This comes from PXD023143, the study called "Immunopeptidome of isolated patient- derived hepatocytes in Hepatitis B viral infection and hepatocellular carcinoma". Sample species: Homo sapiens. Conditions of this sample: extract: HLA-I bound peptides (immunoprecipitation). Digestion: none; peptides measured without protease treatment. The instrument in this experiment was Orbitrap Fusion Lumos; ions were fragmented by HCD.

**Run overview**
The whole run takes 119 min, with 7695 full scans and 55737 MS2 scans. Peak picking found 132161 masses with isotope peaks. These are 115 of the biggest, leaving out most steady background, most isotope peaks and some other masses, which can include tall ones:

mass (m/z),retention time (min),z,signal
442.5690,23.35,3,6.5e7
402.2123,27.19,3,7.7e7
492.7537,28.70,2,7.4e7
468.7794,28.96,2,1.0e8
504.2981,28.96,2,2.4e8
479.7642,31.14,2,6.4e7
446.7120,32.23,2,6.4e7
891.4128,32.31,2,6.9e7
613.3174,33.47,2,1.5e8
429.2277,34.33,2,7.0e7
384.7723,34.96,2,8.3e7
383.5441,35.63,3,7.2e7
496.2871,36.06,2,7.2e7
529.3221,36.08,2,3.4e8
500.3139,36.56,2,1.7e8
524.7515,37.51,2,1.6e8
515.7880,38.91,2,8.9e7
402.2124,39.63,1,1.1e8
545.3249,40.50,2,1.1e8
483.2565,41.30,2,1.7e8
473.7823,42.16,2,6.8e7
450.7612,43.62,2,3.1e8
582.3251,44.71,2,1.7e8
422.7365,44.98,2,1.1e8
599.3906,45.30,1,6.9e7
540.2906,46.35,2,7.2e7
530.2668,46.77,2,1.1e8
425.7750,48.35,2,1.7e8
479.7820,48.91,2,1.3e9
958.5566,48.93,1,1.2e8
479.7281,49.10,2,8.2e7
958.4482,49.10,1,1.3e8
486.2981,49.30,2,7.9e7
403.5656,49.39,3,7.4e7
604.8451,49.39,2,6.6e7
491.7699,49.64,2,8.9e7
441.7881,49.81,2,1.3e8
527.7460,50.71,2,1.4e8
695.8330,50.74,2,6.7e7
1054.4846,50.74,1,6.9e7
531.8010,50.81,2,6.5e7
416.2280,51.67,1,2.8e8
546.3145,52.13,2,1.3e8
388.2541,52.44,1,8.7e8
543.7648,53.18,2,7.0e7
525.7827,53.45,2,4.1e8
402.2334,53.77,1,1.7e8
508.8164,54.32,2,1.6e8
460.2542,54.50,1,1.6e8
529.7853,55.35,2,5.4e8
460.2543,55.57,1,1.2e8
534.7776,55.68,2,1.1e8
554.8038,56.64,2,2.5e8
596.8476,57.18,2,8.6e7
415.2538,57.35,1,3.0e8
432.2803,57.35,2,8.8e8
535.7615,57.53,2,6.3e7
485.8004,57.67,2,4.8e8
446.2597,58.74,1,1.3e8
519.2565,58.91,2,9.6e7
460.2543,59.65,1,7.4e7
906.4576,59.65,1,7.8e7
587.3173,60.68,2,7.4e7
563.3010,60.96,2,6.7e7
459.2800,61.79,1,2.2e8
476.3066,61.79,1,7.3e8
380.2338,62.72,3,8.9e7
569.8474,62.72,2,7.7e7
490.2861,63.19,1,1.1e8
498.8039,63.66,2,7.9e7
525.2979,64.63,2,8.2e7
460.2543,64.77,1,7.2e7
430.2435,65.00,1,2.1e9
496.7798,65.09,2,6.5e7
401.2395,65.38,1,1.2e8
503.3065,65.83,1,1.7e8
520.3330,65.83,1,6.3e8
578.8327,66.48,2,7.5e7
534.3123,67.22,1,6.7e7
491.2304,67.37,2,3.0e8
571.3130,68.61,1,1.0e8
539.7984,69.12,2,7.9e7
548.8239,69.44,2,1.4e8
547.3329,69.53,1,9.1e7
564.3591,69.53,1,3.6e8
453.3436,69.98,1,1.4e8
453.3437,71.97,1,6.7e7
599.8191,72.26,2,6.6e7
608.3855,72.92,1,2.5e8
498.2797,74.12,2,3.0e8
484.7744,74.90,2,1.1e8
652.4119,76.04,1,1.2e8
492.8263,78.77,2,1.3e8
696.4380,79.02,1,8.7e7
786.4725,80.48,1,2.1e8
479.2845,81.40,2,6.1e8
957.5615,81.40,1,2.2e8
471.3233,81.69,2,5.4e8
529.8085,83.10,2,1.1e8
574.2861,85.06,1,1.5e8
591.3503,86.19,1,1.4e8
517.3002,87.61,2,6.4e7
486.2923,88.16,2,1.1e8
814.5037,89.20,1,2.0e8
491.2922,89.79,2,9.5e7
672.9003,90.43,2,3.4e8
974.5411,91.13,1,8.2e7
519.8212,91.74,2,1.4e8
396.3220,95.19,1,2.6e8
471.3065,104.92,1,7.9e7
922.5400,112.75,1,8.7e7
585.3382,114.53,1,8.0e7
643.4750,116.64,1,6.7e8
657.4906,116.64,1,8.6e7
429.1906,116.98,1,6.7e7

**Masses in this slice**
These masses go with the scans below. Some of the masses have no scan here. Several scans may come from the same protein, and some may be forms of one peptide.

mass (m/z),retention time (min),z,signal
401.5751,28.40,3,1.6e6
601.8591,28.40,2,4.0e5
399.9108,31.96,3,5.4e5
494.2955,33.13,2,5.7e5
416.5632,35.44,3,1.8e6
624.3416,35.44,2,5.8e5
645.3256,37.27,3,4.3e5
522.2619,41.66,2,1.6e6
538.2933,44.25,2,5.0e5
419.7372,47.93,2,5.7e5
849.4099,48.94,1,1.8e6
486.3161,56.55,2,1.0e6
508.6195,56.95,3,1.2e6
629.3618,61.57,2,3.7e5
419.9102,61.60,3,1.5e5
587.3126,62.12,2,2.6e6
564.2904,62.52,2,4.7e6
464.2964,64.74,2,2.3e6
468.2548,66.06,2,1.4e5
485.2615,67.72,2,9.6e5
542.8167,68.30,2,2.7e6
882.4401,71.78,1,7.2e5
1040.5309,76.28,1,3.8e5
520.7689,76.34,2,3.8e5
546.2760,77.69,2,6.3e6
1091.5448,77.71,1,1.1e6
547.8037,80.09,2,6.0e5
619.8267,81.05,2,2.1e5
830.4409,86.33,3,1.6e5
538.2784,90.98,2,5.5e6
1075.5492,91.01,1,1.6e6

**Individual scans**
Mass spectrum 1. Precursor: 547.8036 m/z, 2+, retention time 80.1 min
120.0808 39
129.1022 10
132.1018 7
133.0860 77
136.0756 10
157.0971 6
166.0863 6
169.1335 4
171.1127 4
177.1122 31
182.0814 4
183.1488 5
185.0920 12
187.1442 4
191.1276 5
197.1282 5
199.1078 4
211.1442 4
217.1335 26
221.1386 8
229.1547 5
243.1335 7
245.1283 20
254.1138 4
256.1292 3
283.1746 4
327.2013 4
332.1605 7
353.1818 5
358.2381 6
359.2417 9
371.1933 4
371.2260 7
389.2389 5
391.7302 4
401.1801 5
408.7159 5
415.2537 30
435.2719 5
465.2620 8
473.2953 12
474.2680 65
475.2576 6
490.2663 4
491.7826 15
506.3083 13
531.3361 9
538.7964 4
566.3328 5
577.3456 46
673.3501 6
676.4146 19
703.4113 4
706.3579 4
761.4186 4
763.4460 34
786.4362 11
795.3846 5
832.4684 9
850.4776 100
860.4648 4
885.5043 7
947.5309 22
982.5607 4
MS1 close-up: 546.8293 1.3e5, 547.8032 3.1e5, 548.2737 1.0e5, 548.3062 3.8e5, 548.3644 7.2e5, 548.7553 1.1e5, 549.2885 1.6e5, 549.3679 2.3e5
Potential peptides:
1. FPSSVAALRF (0.99)
Fragment matches: immonium F 120.0808, int(PS-CO) 157.0971, y1 166.0863, int(VA) 171.1127, int(PS) 185.0920, a2 217.1335, b2 245.1283, b3 332.1605, int(PSSV) 371.1933, b4-H2O 401.1801, y3 435.2719, b9++ 465.2620, y9++ 474.2680, y4 506.3083, precursor-H2O++ 538.7964, y5 577.3456, y6 676.4146, y7 763.4460, y8-H2O 832.4684, y8 850.4776, y9 947.5309

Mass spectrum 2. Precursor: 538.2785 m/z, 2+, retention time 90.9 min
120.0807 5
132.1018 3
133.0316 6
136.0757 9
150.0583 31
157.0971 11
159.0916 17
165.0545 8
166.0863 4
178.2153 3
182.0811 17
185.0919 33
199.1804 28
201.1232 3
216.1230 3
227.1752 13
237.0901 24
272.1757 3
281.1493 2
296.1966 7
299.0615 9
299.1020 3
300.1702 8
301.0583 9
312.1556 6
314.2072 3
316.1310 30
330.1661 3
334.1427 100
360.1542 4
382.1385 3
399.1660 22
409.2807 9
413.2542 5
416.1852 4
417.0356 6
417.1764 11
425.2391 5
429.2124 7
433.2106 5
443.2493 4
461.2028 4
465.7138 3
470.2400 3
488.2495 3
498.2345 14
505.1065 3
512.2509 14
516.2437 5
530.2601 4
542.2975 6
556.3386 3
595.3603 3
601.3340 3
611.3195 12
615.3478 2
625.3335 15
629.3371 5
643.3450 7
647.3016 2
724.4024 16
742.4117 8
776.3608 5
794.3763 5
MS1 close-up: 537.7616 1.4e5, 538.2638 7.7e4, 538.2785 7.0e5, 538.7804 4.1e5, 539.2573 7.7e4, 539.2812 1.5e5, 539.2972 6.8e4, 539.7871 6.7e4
Potential peptides:
1. ILWETVPSM (0.99)
Fragment matches: y1 150.0583, int(PS-CO) 157.0971, immonium W 159.0916, int(PS) 185.0919, a2 199.1804, int(TV) 201.1232, b2 227.1752, y2 237.0901, int(LW-CO) 272.1757, int(LW) 300.1702, int(ETV-H2O) 312.1556, y3-H2O 316.1310, int(ETV) 330.1661, y3 334.1427, int(WET-H2O) 399.1660, b3 413.2542, int(WET) 417.1764, int(LWE) 429.2124, y4 433.2106, y5-H2O 516.2437, int(LWET) 530.2601, b4 542.2975, a5 615.3478, b5-H2O 625.3335, b5 643.3450, b6-H2O 724.4024, b6 742.4117

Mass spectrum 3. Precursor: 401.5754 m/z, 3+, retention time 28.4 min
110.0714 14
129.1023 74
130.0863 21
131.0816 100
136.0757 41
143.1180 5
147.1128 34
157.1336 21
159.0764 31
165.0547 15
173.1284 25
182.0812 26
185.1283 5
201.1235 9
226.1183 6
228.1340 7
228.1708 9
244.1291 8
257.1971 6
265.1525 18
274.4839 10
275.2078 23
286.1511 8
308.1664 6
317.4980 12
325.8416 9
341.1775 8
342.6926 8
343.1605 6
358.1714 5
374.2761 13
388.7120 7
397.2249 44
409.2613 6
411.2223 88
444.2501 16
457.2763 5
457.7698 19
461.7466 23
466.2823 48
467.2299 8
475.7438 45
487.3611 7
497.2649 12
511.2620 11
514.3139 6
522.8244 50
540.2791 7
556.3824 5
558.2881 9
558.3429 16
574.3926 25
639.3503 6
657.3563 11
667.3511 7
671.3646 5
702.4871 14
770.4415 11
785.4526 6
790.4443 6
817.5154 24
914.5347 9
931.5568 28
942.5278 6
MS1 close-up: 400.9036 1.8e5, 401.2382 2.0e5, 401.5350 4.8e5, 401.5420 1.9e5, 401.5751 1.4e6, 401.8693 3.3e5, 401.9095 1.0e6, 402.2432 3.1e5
Potential peptides:
1. SAINDKSIVKK (0.99)
Fragment matches: y1-H2O 129.1023, y1-NH3 130.0863, a2 131.0816, y1 147.1128, int(AI-CO) 157.1336, b2 159.0764, int(SI-CO) 173.1284, int(AI) 185.1283, int(SI) 201.1235, int(IN) 228.1340, int(VK) 228.1708, int(DK) 244.1291, y2-H2O 257.1971, y2 275.2078, int(IND) 343.1605, int(NDK) 358.1714, y3 374.2761, y7++ 409.2613, y8-H2O++ 457.2763, y8-NH3++ 457.7698, y8++ 466.2823, y4 487.3611, y9-NH3++ 514.3139, y9++ 522.8244, y5-H2O 556.3824, y10++ 558.3429, y5 574.3926, y6 702.4871, y7 817.5154, y8-NH3 914.5347, y8 931.5568

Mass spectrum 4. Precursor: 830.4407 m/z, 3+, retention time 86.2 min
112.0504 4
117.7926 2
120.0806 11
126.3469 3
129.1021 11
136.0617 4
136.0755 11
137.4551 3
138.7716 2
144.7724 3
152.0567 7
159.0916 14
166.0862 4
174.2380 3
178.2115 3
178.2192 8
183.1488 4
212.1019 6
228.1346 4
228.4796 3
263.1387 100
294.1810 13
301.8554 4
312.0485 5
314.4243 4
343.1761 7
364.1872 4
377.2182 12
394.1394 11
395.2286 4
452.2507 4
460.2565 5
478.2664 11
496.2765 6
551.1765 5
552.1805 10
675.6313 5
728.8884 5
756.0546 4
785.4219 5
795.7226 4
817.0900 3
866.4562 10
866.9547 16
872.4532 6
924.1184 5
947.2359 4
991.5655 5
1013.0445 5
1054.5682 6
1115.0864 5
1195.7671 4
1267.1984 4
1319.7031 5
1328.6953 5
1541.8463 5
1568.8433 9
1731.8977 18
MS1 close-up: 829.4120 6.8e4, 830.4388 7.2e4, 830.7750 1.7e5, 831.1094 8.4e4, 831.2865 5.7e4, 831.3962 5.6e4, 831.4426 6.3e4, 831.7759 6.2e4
Potential peptides:
1. GVWASGEGKKVDIAGIYPPVTTPF (0.90)
Fragment matches: immonium F 120.0806, a2 129.1021, immonium Y 136.0755, immonium W 159.0916, y1 166.0862, y2 263.1387, int(PPV) 294.1810, b3 343.1761, y3 364.1872, int(PPVT) 395.2286, int(PPVTT) 496.2765, b17++ 866.4562, b17++ isotope 866.9547, b20++ 1013.0445, b21-H2O++ 1054.5682, b16 1568.8433, b17 1731.8977

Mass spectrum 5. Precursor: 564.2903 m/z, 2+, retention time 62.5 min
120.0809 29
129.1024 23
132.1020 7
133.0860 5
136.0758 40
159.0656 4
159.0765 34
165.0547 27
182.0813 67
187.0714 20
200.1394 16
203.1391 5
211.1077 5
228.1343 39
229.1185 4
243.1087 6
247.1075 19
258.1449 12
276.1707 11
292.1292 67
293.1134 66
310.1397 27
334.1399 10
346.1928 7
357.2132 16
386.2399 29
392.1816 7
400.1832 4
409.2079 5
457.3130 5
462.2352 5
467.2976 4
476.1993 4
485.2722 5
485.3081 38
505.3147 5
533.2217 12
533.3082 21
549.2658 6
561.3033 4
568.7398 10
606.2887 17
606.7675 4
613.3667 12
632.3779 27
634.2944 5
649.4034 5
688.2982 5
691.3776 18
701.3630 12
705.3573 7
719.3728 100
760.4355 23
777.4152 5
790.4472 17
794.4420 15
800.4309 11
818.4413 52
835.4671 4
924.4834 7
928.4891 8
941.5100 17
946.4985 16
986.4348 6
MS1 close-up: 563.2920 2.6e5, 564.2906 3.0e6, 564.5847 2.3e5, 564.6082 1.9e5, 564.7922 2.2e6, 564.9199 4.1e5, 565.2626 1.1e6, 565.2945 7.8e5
Potential peptides:
1. DAFKSGIVQY (0.99)
Fragment matches: immonium F 120.0809, immonium Y 136.0758, a2 159.0765, y1 182.0813, b2 187.0714, int(VQ-CO) 200.1394, int(VQ) 228.1343, int(SGI) 258.1449, int(FK) 276.1707, y2-H2O 292.1292, y2-NH3 293.1134, y2 310.1397, b3 334.1399, int(SGIV) 357.2132, int(KSGI) 386.2399, y3-NH3 392.1816, y3 409.2079, b4 462.2352, b5 549.2658, b6 606.2887, a7 691.3776, b7-H2O 701.3630, b7 719.3728, y7-NH3 777.4152, a8 790.4472, y7 794.4420, b8-H2O 800.4309, b8 818.4413, y8-NH3 924.4834, b9-H2O 928.4891, y8 941.5100, b9 946.4985

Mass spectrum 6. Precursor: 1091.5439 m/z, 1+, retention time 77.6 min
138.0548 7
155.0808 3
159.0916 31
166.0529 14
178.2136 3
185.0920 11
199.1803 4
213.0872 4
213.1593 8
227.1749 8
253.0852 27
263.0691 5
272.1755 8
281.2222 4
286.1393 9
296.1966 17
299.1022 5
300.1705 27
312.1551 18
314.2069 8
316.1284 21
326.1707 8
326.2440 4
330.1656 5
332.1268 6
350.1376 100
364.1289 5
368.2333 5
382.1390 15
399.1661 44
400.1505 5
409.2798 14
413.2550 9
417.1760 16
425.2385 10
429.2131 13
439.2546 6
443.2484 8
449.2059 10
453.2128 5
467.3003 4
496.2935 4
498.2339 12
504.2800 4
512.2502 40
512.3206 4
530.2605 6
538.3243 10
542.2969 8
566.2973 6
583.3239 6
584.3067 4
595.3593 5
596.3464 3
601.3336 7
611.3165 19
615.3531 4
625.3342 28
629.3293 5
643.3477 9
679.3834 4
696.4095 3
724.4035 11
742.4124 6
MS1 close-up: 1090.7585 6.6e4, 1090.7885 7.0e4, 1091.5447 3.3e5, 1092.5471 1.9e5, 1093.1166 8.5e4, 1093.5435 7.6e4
Compared with scan 2, the neutral mass is about 15.99 Da heavier. The peaks in common include scan 2's b2, b3, b4, b5 and b6. Moved by the same mass: that scan's y1 to 166.0529, y2 to 253.0852, y3 to 350.1376, y4 to 449.2059.
Potential peptides:
1. ILWETVPSM[Oxidation] (0.99)
Fragment matches: immonium W 159.0916, y1 166.0529, a2 199.1803, b2 227.1749, y2 253.0852, y3-CH4SO 286.1393, int(ETV-H2O) 312.1551, int(ETV) 330.1656, y3-H2O 332.1268, y3 350.1376, int(WET-H2O) 399.1661, b3 413.2550, int(WET) 417.1760, int(LWE) 429.2131, y4 449.2059, int(LWET) 530.2605, b4 542.2969, a5 615.3531, b5-H2O 625.3342, b5 643.3477, b6-H2O 724.4035, b6 742.4124

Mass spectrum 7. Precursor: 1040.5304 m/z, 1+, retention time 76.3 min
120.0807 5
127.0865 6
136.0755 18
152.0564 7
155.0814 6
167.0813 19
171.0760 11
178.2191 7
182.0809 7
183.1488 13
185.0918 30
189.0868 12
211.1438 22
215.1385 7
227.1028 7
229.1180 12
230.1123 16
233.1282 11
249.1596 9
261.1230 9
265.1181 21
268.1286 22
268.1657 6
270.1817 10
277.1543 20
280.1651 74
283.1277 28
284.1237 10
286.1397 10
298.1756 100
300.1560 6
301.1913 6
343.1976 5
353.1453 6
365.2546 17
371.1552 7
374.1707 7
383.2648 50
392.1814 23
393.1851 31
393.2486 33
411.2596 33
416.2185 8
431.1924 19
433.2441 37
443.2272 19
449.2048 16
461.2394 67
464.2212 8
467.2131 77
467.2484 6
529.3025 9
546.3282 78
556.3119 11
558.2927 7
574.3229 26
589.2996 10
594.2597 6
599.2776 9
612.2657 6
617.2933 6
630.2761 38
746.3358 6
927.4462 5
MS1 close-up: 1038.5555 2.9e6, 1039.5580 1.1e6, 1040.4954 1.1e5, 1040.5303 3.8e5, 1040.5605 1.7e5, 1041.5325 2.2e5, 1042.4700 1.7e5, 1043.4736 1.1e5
Potential peptides:
1. LPSIYPSTY (0.99)
Fragment matches: immonium Y 136.0755, y1 182.0809, a2 183.1488, b2 211.1438, y2-H2O 265.1181, int(PST-H2O) 268.1286, a3 270.1817, y2 283.1277, int(PST) 286.1397, b3 298.1756, a4 383.2648, b4-H2O 393.2486, b4 411.2596, y4-H2O 449.2048, int(PSIY) 461.2394, y4 467.2131, a5 546.3282, b5-H2O 556.3119, int(PSIYP) 558.2927, b5 574.3229, y5-H2O 612.2657, y5 630.2761, y8 927.4462

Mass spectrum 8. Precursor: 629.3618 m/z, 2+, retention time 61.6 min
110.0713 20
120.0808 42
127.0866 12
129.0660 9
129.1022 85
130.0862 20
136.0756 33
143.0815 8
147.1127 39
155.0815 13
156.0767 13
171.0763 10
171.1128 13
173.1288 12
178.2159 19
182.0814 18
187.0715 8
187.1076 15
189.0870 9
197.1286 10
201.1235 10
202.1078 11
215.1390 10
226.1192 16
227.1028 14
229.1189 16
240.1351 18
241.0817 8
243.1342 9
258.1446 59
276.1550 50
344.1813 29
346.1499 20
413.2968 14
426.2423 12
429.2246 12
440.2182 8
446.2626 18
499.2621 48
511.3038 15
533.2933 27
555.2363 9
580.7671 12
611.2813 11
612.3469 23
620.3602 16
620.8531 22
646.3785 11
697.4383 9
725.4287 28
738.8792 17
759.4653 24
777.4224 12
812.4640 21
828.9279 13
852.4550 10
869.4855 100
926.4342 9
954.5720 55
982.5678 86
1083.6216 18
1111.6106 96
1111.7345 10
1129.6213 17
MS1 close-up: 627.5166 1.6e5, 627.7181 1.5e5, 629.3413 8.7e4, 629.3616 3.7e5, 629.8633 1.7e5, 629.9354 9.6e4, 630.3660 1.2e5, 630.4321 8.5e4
Potential peptides:
1. RVQDILSGIEK (0.99)
Fragment matches: y1-H2O 129.1022, y1-NH3 130.0862, y1 147.1127, int(GI) 171.1128, int(LS-CO) 173.1288, int(LS) 201.1235, int(IE-CO) 215.1390, int(DI) 229.1189, int(IE) 243.1342, y2-H2O 258.1446, y2 276.1550, b8-H2O++ 426.2423, y4 446.2626, b4 499.2621, y5 533.2933, b5 612.3469, precursor-H2O++ 620.3602, precursor-NH3++ 620.8531, y6 646.3785, a6 697.4383, b6 725.4287, y7 759.4653, b7 812.4640, b8-NH3 852.4550, b8 869.4855, a9 954.5720, b9 982.5678, a10 1083.6216, b10 1111.6106

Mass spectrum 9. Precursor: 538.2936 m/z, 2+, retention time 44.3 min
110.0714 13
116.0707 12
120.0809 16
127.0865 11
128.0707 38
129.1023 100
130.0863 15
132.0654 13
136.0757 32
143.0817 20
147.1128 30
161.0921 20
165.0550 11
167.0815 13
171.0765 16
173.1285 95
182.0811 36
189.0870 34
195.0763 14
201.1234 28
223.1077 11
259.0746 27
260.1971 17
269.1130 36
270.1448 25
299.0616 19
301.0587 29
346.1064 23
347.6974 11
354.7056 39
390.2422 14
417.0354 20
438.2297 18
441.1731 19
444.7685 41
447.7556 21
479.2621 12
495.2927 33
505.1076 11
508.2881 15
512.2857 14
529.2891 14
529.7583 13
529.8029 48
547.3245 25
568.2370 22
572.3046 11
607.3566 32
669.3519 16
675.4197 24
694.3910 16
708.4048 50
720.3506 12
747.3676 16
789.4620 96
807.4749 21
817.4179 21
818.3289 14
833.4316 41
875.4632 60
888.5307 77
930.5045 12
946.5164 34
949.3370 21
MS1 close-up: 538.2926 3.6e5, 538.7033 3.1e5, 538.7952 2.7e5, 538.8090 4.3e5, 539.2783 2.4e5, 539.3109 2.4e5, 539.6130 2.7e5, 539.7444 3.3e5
Potential peptides:
1. TVKIEHVSY (0.99)
Fragment matches: immonium H 110.0714, immonium Y 136.0757, a2 173.1285, y1 182.0811, b2 201.1234, y2 269.1130, b6++ 354.7056, b8++ 447.7556, int(IEHV) 479.2621, int(KIEH) 508.2881, precursor-H2O++ 529.2891, b6 708.4048, y6 747.3676, b7-H2O 789.4620, b7 807.4749, y7 875.4632
Another precursor seems to contribute: STVNKWTLK/2 at m/z 538.81, with y1 147.1128, b2 189.0870, y2 260.1971, y4 547.3245, y5 675.4197, b7 817.4179, y7 888.5307, b8 930.5045

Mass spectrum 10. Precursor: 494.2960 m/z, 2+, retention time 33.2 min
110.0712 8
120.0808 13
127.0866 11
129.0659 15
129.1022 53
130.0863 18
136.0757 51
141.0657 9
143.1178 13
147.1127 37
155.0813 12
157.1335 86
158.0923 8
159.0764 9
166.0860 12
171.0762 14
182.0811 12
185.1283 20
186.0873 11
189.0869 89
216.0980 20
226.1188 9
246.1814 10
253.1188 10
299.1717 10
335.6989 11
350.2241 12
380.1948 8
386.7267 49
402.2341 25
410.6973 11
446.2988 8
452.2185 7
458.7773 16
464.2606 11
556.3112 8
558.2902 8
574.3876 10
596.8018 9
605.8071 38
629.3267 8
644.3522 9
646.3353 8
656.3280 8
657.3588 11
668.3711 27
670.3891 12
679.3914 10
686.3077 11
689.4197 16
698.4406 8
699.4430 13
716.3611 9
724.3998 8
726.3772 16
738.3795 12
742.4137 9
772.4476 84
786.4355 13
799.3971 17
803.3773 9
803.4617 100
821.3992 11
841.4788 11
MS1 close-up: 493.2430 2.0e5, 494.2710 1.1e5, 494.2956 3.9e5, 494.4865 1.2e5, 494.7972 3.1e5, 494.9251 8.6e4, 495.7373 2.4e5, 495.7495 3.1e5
Potential peptides:
1. AINDKSIVK (0.99)
Fragment matches: y1-H2O 129.1022, y1-NH3 130.0863, y1 147.1127, a2 157.1335, b2 185.1283, y2 246.1814, b3 299.1717, y7++ 402.2341, y4 446.2988, y8++ 458.7773, y5 574.3876, b6 629.3267, y6 689.4197, b7-H2O 724.3998, b7 742.4137, y7-NH3 786.4355, y7 803.4617, b8 841.4788

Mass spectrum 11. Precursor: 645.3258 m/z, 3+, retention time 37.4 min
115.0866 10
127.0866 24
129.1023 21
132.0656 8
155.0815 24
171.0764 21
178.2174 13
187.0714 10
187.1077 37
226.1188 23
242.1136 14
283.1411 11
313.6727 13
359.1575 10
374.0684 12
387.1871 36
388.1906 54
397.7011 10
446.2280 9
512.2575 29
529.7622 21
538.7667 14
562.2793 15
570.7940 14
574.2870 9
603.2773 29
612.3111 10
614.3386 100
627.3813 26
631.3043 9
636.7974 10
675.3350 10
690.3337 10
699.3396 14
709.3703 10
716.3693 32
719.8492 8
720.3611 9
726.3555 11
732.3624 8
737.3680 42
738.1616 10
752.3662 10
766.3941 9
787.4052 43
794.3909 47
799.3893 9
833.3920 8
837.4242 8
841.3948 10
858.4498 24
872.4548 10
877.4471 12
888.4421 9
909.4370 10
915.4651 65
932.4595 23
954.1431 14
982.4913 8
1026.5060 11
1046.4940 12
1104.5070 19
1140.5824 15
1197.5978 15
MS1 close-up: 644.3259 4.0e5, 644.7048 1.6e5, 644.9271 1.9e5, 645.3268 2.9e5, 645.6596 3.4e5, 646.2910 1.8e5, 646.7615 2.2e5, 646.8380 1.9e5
Potential peptides: no confident match

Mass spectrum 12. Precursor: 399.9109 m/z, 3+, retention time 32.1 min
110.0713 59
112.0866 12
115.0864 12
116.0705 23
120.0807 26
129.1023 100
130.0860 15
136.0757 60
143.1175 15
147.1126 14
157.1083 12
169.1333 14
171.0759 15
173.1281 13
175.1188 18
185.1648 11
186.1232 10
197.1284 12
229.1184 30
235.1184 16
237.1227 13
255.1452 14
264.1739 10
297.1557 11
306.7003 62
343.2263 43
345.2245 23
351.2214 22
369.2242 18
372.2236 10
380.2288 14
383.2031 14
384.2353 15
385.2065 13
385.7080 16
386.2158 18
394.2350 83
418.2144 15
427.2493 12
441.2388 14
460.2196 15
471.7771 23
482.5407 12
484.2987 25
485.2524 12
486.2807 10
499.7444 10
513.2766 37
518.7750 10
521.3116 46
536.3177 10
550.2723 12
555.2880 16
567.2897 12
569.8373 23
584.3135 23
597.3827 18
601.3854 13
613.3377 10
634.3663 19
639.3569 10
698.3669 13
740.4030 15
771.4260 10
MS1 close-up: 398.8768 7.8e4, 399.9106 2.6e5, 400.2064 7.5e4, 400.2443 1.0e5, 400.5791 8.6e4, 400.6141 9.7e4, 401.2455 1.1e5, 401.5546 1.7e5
Potential peptides:
1. RVQEALRVAR (0.99)
Fragment matches: immonium R-NH3 112.0866, b2-NH3++ 120.0807, y1-H2O 157.1083, y1 175.1188, y6++ 343.2263, y3 345.2245, b3 384.2353, precursor-NH3+++ 394.2350, b7++ 427.2493, y8++ 471.7771, y4-NH3 484.2987, b4 513.2766, y9++ 521.3116, b5-NH3 567.2897, b5 584.3135, y5-NH3 597.3827

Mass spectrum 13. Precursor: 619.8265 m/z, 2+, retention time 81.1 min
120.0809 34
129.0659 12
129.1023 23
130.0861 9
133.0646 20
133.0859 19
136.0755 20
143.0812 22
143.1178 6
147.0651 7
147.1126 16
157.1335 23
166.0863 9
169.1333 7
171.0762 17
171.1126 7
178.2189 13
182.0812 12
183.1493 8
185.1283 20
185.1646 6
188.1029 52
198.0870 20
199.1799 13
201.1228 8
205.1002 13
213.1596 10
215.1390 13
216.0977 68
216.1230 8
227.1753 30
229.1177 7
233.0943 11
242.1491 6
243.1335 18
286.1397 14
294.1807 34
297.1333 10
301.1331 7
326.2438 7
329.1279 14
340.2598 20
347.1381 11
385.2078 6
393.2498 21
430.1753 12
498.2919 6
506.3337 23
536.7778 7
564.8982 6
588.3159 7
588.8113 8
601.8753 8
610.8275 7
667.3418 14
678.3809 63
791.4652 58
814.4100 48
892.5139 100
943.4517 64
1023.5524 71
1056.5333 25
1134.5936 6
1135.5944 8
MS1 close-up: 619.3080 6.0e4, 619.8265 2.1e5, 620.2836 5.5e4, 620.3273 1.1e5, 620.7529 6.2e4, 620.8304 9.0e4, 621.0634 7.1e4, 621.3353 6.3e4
Potential peptides:
1. NTMTLGDIVFK (0.99)
Fragment matches: immonium F 120.0809, y1-H2O 129.1023, y1-NH3 130.0861, int(LG-CO) 143.1178, y1 147.1126, int(LG) 171.1126, int(IV-CO) 185.1646, a2 188.1029, b2-H2O 198.0870, int(DI-CO) 201.1228, int(TM-CO) 205.1002, int(IV) 213.1596, int(TL) 215.1390, b2 216.0977, int(DI) 229.1177, int(TM) 233.0943, int(LGD) 286.1397, y2 294.1807, b3-H2O 329.1279, b3 347.1381, int(GDIV) 385.2078, y3 393.2498, b4-H2O 430.1753, y4 506.3337, y6 678.3809, y7 791.4652, y8 892.5139, y9 1023.5524

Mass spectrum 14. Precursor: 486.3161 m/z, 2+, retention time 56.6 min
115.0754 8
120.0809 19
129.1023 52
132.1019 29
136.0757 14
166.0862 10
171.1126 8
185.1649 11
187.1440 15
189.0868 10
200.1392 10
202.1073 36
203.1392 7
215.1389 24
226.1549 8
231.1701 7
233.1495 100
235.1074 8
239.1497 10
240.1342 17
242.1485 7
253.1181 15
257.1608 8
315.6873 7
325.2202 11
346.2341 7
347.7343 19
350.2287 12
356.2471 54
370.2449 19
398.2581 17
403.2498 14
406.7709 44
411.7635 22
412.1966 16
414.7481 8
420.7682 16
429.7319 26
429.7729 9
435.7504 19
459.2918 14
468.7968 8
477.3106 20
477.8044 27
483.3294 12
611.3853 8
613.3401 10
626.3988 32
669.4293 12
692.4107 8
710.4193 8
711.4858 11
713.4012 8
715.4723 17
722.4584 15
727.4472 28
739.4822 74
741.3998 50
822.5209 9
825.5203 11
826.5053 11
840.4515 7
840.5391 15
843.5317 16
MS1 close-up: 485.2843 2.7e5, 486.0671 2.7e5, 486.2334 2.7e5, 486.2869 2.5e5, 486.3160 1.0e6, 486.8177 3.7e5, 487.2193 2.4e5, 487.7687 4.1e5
Potential peptides:
1. KQKAGLLTL (0.99)
Fragment matches: y1 132.1019, int(GL) 171.1126, int(KA) 200.1392, y2-H2O 215.1389, y2 233.1495, b2-H2O 239.1497, b2-NH3 240.1342, int(AGL) 242.1485, b2 257.1608, y3 346.2341, b7++ 370.2449, b8-H2O++ 411.7635, b8++ 420.7682, precursor-H2O++ 477.3106, precursor-NH3++ 477.8044, b6 626.3988, a7 711.4858, y7 715.4723, b7-NH3 722.4584, b7 739.4822, b8-H2O 822.5209, y8-H2O 825.5203, y8-NH3 826.5053, y8 843.5317

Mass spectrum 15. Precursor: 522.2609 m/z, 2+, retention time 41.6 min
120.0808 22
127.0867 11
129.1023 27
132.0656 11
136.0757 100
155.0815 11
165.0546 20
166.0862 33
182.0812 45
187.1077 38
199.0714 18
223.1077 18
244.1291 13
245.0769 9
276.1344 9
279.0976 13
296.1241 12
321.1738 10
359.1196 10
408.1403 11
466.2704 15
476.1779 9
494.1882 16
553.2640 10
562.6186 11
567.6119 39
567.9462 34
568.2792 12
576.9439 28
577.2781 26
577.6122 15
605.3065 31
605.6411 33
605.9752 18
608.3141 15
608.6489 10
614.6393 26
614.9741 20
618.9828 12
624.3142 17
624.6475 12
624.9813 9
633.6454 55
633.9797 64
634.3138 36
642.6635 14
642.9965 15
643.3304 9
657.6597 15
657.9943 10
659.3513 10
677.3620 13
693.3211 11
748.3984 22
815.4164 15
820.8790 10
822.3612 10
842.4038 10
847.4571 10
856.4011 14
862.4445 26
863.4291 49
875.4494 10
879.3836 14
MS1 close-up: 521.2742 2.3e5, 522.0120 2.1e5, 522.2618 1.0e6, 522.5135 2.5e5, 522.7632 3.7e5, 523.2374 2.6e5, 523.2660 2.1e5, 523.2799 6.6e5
Potential peptides:
1. KVFQSSANY (0.90)
Fragment matches: immonium F 120.0808, immonium Y 136.0757, y1 182.0812, y2-NH3 279.0976, y2 296.1241, b6-H2O 659.3513, b6 677.3620, b7 748.3984, b8 862.4445

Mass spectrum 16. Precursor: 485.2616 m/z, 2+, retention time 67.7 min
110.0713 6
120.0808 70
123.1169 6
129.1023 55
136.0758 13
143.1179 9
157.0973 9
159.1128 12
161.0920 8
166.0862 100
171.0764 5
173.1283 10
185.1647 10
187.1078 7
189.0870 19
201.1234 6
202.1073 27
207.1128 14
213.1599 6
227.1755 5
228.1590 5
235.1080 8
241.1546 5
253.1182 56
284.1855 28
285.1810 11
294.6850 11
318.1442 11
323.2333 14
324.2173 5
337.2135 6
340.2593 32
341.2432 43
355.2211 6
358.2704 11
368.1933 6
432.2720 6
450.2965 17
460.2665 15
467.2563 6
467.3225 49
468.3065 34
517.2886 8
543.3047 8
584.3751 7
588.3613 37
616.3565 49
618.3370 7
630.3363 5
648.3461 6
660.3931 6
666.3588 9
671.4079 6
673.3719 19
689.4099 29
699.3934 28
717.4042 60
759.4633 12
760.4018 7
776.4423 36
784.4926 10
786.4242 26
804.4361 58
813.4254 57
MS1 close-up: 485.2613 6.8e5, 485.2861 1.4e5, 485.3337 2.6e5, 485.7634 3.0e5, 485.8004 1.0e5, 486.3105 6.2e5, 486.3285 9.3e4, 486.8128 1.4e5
Potential peptides:
1. GVFRGVTSF (0.99)
Fragment matches: immonium F 120.0808, a2 129.1023, b2 157.0973, int(TS-CO) 161.0920, y1 166.0862, int(TS-H2O) 171.0764, int(VT-CO) 173.1283, int(TS) 189.0870, int(VT) 201.1234, y2-H2O 235.1080, y2 253.1182, a4 432.2720, b4 460.2665, b5 517.2886, a6 588.3613, b6 616.3565, y6-H2O 648.3461, y6 666.3588, a7 689.4099, b7-H2O 699.3934, b7 717.4042, a8 776.4423, b8-H2O 786.4242, b8 804.4361, y7 813.4254

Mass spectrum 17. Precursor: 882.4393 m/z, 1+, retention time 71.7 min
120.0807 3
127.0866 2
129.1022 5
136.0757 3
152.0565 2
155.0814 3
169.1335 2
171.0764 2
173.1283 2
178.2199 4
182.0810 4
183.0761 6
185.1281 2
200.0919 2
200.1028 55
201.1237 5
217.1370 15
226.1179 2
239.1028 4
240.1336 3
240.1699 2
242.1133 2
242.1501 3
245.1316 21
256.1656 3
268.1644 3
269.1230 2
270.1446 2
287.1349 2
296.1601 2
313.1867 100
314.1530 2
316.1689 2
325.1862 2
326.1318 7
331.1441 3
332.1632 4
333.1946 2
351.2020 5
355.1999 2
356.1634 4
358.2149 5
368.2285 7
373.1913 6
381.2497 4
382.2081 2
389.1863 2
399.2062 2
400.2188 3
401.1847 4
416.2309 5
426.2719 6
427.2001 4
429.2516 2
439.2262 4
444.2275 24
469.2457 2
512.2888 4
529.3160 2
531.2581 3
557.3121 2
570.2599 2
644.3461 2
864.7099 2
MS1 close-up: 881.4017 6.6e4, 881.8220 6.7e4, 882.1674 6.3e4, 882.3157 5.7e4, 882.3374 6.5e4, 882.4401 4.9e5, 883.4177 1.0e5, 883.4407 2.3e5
Potential peptides:
1. AQLMISGY (0.99)
Fragment matches: immonium Y 136.0757, int(IS-CO) 173.1283, y1 182.0810, b2 200.1028, int(IS) 201.1237, int(LM-CO) 217.1370, y2 239.1028, int(QL) 242.1501, int(LM) 245.1316, b3 313.1867, int(MIS-H2O) 314.1530, y3 326.1318, int(MIS) 332.1632, int(LMI) 358.2149, int(QLM) 373.1913, int(MISG) 389.1863, a4 416.2309, b4-NH3 427.2001, b4 444.2275, a5 529.3160, b5 557.3121, y5 570.2599, b6 644.3461

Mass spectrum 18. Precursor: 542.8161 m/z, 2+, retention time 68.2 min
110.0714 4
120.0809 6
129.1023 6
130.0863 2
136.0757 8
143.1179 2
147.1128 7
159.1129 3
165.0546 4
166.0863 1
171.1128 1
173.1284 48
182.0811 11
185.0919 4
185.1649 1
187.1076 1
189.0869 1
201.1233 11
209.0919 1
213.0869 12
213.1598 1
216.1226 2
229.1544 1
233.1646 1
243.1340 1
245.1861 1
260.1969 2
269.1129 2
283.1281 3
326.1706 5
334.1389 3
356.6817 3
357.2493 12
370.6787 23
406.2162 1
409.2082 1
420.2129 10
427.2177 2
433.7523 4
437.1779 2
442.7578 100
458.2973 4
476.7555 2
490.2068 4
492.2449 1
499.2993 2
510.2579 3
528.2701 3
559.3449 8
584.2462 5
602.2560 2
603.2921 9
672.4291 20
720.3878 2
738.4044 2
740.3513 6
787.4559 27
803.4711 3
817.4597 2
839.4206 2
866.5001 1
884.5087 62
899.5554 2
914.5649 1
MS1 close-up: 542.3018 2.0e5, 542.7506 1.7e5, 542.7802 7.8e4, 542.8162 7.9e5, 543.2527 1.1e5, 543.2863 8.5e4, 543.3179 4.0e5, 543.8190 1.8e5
Potential peptides:
1. SLPDLTTPLK (0.99)
Fragment matches: y1-H2O 129.1023, y1-NH3 130.0863, y1 147.1128, a2 173.1284, int(PD-CO) 185.0919, b2 201.1233, int(PD) 213.0869, y2 260.1969, int(LPD) 326.1706, y3 357.2493, int(PDLT) 427.2177, y8-H2O++ 433.7523, y8++ 442.7578, y4 458.2973, y9++ 499.2993, int(PDLTT) 528.2701, y5 559.3449, y6 672.4291, y7 787.4559, y8-H2O 866.5001, y8 884.5087
Another precursor seems to contribute: RMSDLHVLL/2 at m/z 542.30, with y2 245.1861, b4 490.2068, b5 603.2921, b6 740.3513, b7 839.4206

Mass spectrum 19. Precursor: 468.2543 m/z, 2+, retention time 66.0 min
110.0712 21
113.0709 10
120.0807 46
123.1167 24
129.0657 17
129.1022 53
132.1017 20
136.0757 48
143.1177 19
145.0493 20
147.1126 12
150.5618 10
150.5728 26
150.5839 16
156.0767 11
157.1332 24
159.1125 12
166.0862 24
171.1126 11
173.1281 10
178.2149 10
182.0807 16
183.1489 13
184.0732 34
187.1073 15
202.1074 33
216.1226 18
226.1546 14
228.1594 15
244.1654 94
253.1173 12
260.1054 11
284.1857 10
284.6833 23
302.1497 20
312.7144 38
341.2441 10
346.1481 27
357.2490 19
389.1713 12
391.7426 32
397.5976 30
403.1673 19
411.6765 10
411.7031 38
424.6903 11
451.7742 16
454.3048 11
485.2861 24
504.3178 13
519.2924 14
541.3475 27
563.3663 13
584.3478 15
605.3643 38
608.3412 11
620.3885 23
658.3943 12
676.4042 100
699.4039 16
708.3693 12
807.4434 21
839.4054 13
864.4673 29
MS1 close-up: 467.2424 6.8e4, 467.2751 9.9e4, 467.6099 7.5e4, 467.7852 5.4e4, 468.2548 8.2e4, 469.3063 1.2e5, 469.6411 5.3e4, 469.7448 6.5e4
Potential peptides:
1. AGMATFLPK (0.99)
Fragment matches: immonium F 120.0807, b2 129.0657, y1-H2O 129.1022, y1 147.1126, y2-H2O 226.1546, y2 244.1654, b3 260.1054, y3 357.2490, y4 504.3178, y5 605.3643, y6-H2O 658.3943, y6 676.4042, y7 807.4434, y8 864.4673

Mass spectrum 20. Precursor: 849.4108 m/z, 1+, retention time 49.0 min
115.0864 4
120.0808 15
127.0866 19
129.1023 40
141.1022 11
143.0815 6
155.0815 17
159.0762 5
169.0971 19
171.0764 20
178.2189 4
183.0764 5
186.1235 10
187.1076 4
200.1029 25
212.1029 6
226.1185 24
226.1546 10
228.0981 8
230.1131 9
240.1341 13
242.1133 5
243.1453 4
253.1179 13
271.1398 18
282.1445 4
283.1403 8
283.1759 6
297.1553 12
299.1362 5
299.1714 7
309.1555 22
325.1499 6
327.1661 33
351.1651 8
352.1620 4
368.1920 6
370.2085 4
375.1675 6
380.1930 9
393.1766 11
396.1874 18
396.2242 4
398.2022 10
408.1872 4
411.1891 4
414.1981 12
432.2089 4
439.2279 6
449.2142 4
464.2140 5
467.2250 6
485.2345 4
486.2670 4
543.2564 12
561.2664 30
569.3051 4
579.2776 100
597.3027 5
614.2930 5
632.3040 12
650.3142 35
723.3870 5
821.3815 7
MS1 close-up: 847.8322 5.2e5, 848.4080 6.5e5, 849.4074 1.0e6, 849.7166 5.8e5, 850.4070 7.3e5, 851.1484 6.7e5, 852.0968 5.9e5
Potential peptides:
1. AQAPAGTSF (0.99)
Fragment matches: immonium F 120.0808, b2 200.1029, int(AGT-H2O) 212.1029, int(PAG) 226.1185, int(AGT) 230.1131, int(APA) 240.1341, a3 243.1453, y2 253.1179, b3 271.1398, int(QAP) 297.1553, int(PAGT) 327.1661, b4-NH3 351.1651, b4 368.1920, y4-H2O 393.1766, y4 411.1891, int(PAGTS) 414.1981, b5 439.2279, y5-H2O 464.2140, y6-H2O 561.2664, a7 569.3051, y6 579.2776, b7 597.3027, y7-H2O 632.3040, y7 650.3142

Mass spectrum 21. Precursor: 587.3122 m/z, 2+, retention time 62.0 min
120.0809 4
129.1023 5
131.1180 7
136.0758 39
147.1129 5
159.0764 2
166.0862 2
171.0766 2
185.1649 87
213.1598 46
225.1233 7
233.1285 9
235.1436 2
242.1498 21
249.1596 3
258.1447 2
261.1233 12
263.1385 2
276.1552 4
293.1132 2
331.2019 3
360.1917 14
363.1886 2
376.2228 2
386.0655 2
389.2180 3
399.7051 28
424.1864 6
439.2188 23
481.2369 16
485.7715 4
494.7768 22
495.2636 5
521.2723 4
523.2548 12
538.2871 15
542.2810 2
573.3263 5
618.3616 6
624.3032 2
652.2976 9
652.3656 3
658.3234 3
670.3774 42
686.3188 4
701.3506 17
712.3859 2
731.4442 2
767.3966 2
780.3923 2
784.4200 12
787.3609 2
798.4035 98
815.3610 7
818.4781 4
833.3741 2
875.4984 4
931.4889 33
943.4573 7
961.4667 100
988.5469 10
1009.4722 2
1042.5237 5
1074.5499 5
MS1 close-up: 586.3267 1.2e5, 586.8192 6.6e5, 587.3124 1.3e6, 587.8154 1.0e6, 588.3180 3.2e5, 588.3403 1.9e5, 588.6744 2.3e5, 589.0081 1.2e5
Potential peptides:
1. VIYPYVYEK (0.99)
Fragment matches: y1-H2O 129.1023, immonium Y 136.0758, y1 147.1129, a2 185.1649, b2 213.1598, int(YP-CO) 233.1285, int(YV-CO) 235.1436, y2-H2O 258.1447, int(YP) 261.1233, int(YV) 263.1385, y2 276.1552, int(YE) 293.1132, int(PYV) 360.1917, b3 376.2228, y6++ 399.7051, int(YPY) 424.1864, y3 439.2188, y7++ 481.2369, int(YPYV) 523.2548, y4 538.2871, int(PYVYE) 652.2976, y5 701.3506, y6-H2O 780.3923, y6 798.4035, y7-H2O 943.4573, y7 961.4667, y8 1074.5499
Another precursor seems to contribute: IQFNPPLSEK/2 at m/z 586.82, with b2 242.1498, y3 363.1886, b3 389.2180, y5 573.3263, y6 670.3774, y7 784.4200, y8 931.4889

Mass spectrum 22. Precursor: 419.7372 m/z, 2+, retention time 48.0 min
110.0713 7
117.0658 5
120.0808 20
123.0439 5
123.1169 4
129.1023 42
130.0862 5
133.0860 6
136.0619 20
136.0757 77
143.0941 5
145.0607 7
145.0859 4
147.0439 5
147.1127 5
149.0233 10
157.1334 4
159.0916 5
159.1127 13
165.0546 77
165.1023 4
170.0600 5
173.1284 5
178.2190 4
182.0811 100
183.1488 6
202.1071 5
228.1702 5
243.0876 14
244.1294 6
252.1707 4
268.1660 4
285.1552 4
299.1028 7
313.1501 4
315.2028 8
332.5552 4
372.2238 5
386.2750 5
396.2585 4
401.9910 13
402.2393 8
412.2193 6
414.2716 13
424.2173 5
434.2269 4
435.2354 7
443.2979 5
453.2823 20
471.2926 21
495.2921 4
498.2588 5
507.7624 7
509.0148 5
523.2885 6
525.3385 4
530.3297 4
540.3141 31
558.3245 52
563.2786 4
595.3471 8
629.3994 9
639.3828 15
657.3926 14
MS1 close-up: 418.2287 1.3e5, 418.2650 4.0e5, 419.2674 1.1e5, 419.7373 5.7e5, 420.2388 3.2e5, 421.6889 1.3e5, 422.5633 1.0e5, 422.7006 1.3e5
Potential peptides:
1. SGVKVSVY (0.99)
Fragment matches: a2 117.0658, immonium Y 136.0757, b2 145.0607, y1 182.0811, int(VK) 228.1702, b3 244.1294, int(KVS) 315.2028, b4 372.2238, int(VKVS) 414.2716, a5 443.2979, b5-H2O 453.2823, b5 471.2926, a6 530.3297, b6-H2O 540.3141, b6 558.3245, y5 595.3471, a7 629.3994, b7-H2O 639.3828, b7 657.3926

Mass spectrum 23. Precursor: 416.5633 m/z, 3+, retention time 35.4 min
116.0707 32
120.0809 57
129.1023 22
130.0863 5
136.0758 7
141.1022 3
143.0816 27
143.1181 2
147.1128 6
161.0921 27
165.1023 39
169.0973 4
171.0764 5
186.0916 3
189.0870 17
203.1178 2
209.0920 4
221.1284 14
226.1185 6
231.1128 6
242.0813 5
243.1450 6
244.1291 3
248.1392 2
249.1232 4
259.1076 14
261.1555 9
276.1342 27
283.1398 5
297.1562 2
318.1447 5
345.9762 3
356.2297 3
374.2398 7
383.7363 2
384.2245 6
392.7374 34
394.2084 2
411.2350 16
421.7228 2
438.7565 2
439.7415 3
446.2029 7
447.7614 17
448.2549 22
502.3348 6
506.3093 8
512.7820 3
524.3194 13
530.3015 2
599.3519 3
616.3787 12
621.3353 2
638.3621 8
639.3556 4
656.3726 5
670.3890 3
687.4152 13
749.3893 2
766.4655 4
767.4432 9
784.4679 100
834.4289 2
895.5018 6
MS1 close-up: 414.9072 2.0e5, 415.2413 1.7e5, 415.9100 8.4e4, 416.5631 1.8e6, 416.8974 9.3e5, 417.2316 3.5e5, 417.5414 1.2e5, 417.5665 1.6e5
Potential peptides:
1. STFQPANKLNK (0.99)
Fragment matches: immonium F 120.0809, y1-H2O 129.1023, y1-NH3 130.0863, int(PA-CO) 141.1022, y1 147.1128, a2 161.0921, int(PA) 169.0973, b2-H2O 171.0764, b2 189.0870, int(TF-CO) 221.1284, int(QP) 226.1185, int(TF-H2O) 231.1128, y2-H2O 243.1450, y2-NH3 244.1291, int(FQ-CO) 248.1392, int(TF) 249.1232, y2 261.1555, int(FQ) 276.1342, int(PAN) 283.1398, int(QPA) 297.1562, b3-H2O 318.1447, y3-H2O 356.2297, y3 374.2398, y7-NH3++ 384.2245, y7++ 392.7374, int(PANK) 411.2350, b4-H2O 446.2029, y8-NH3++ 448.2549, y4 502.3348, int(PANKL) 524.3194, y9++ 530.3015, y5-NH3 599.3519, y5 616.3787, int(PANKLN) 638.3621, y6-NH3 670.3890, y6 687.4152, y7-NH3 767.4432, y7 784.4679, y8-NH3 895.5018

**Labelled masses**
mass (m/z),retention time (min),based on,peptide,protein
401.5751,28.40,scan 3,SAINDKSIVKK,HAUS8
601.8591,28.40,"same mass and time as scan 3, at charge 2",SAINDKSIVKK,HAUS8
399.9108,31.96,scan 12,RVQEALRVAR,HYAL2
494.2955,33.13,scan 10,AINDKSIVK,HAUS8
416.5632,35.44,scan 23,STFQPANKLNK,ANKHD1
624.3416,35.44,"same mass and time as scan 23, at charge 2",STFQPANKLNK,ANKHD1
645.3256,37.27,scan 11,no label,-
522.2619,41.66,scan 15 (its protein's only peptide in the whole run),KVFQSSANY,PGM1 (rests on one peptide)
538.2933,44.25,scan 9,TVKIEHVSY,STON1
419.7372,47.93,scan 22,SGVKVSVY,ERAP1
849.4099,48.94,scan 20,AQAPAGTSF,ANKHD1
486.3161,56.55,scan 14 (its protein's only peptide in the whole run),KQKAGLLTL,MBTPS1 (rests on one peptide)
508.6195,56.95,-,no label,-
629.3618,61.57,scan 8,RVQDILSGIEK,FNDC3B
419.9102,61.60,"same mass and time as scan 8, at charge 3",RVQDILSGIEK,FNDC3B
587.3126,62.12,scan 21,VIYPYVYEK,STEAP4
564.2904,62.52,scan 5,DAFKSGIVQY,ERAP1
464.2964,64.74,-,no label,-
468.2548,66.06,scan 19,AGMATFLPK,SLCO2B1
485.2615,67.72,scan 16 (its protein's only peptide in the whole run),GVFRGVTSF,GZMA (rests on one peptide)
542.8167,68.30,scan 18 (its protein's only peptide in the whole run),SLPDLTTPLK,KMT2E (rests on one peptide)
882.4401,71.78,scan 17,AQLMISGY,SLCO2B1
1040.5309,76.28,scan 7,LPSIYPSTY,PIK3C2A
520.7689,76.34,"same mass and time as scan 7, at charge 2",LPSIYPSTY,PIK3C2A
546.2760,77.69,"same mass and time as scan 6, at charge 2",ILWETVPSM[Oxidation],FNDC3B
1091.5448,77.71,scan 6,ILWETVPSM[Oxidation],FNDC3B
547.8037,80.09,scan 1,FPSSVAALRF,SLX1A
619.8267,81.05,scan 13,NTMTLGDIVFK,FABP1
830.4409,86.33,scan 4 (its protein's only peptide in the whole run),GVWASGEGKKVDIAGIYPPVTTPF,HOGA1 (rests on one peptide)
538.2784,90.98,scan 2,ILWETVPSM,FNDC3B
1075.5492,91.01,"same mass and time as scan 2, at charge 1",ILWETVPSM,FNDC3B

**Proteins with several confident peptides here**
- Scans 2, 6 and 8: 2 peptides of Fibronectin type III domain-containing protein 3B (FNDC3B, Q53EP0). These scans cover residues 271-281 and 1072-1080 of its 1204 residues.
- Scans 3 and 10: 2 peptides of HAUS augmin-like complex subunit 8 (HAUS8, Q9BT25). These scans cover residues 105-115 of its 410 residues.
- Scans 5 and 22: 2 peptides of Endoplasmic reticulum aminopeptidase 1 (ERAP1, Q9NZ08). These scans cover residues 263-270 and 455-464 of its 941 residues.
- Scans 17 and 19: 2 peptides of Solute carrier organic anion transporter family member 2B1 (SLCO2B1, O94956). These scans cover residues 61-68 and 388-396 of its 709 residues.
- Scans 20 and 23: 2 peptides of Ankyrin repeat and KH domain-containing protein 1 (ANKHD1, Q8IWZ3). These scans cover residues 1823-1833 and 2383-2391 of its 2542 residues.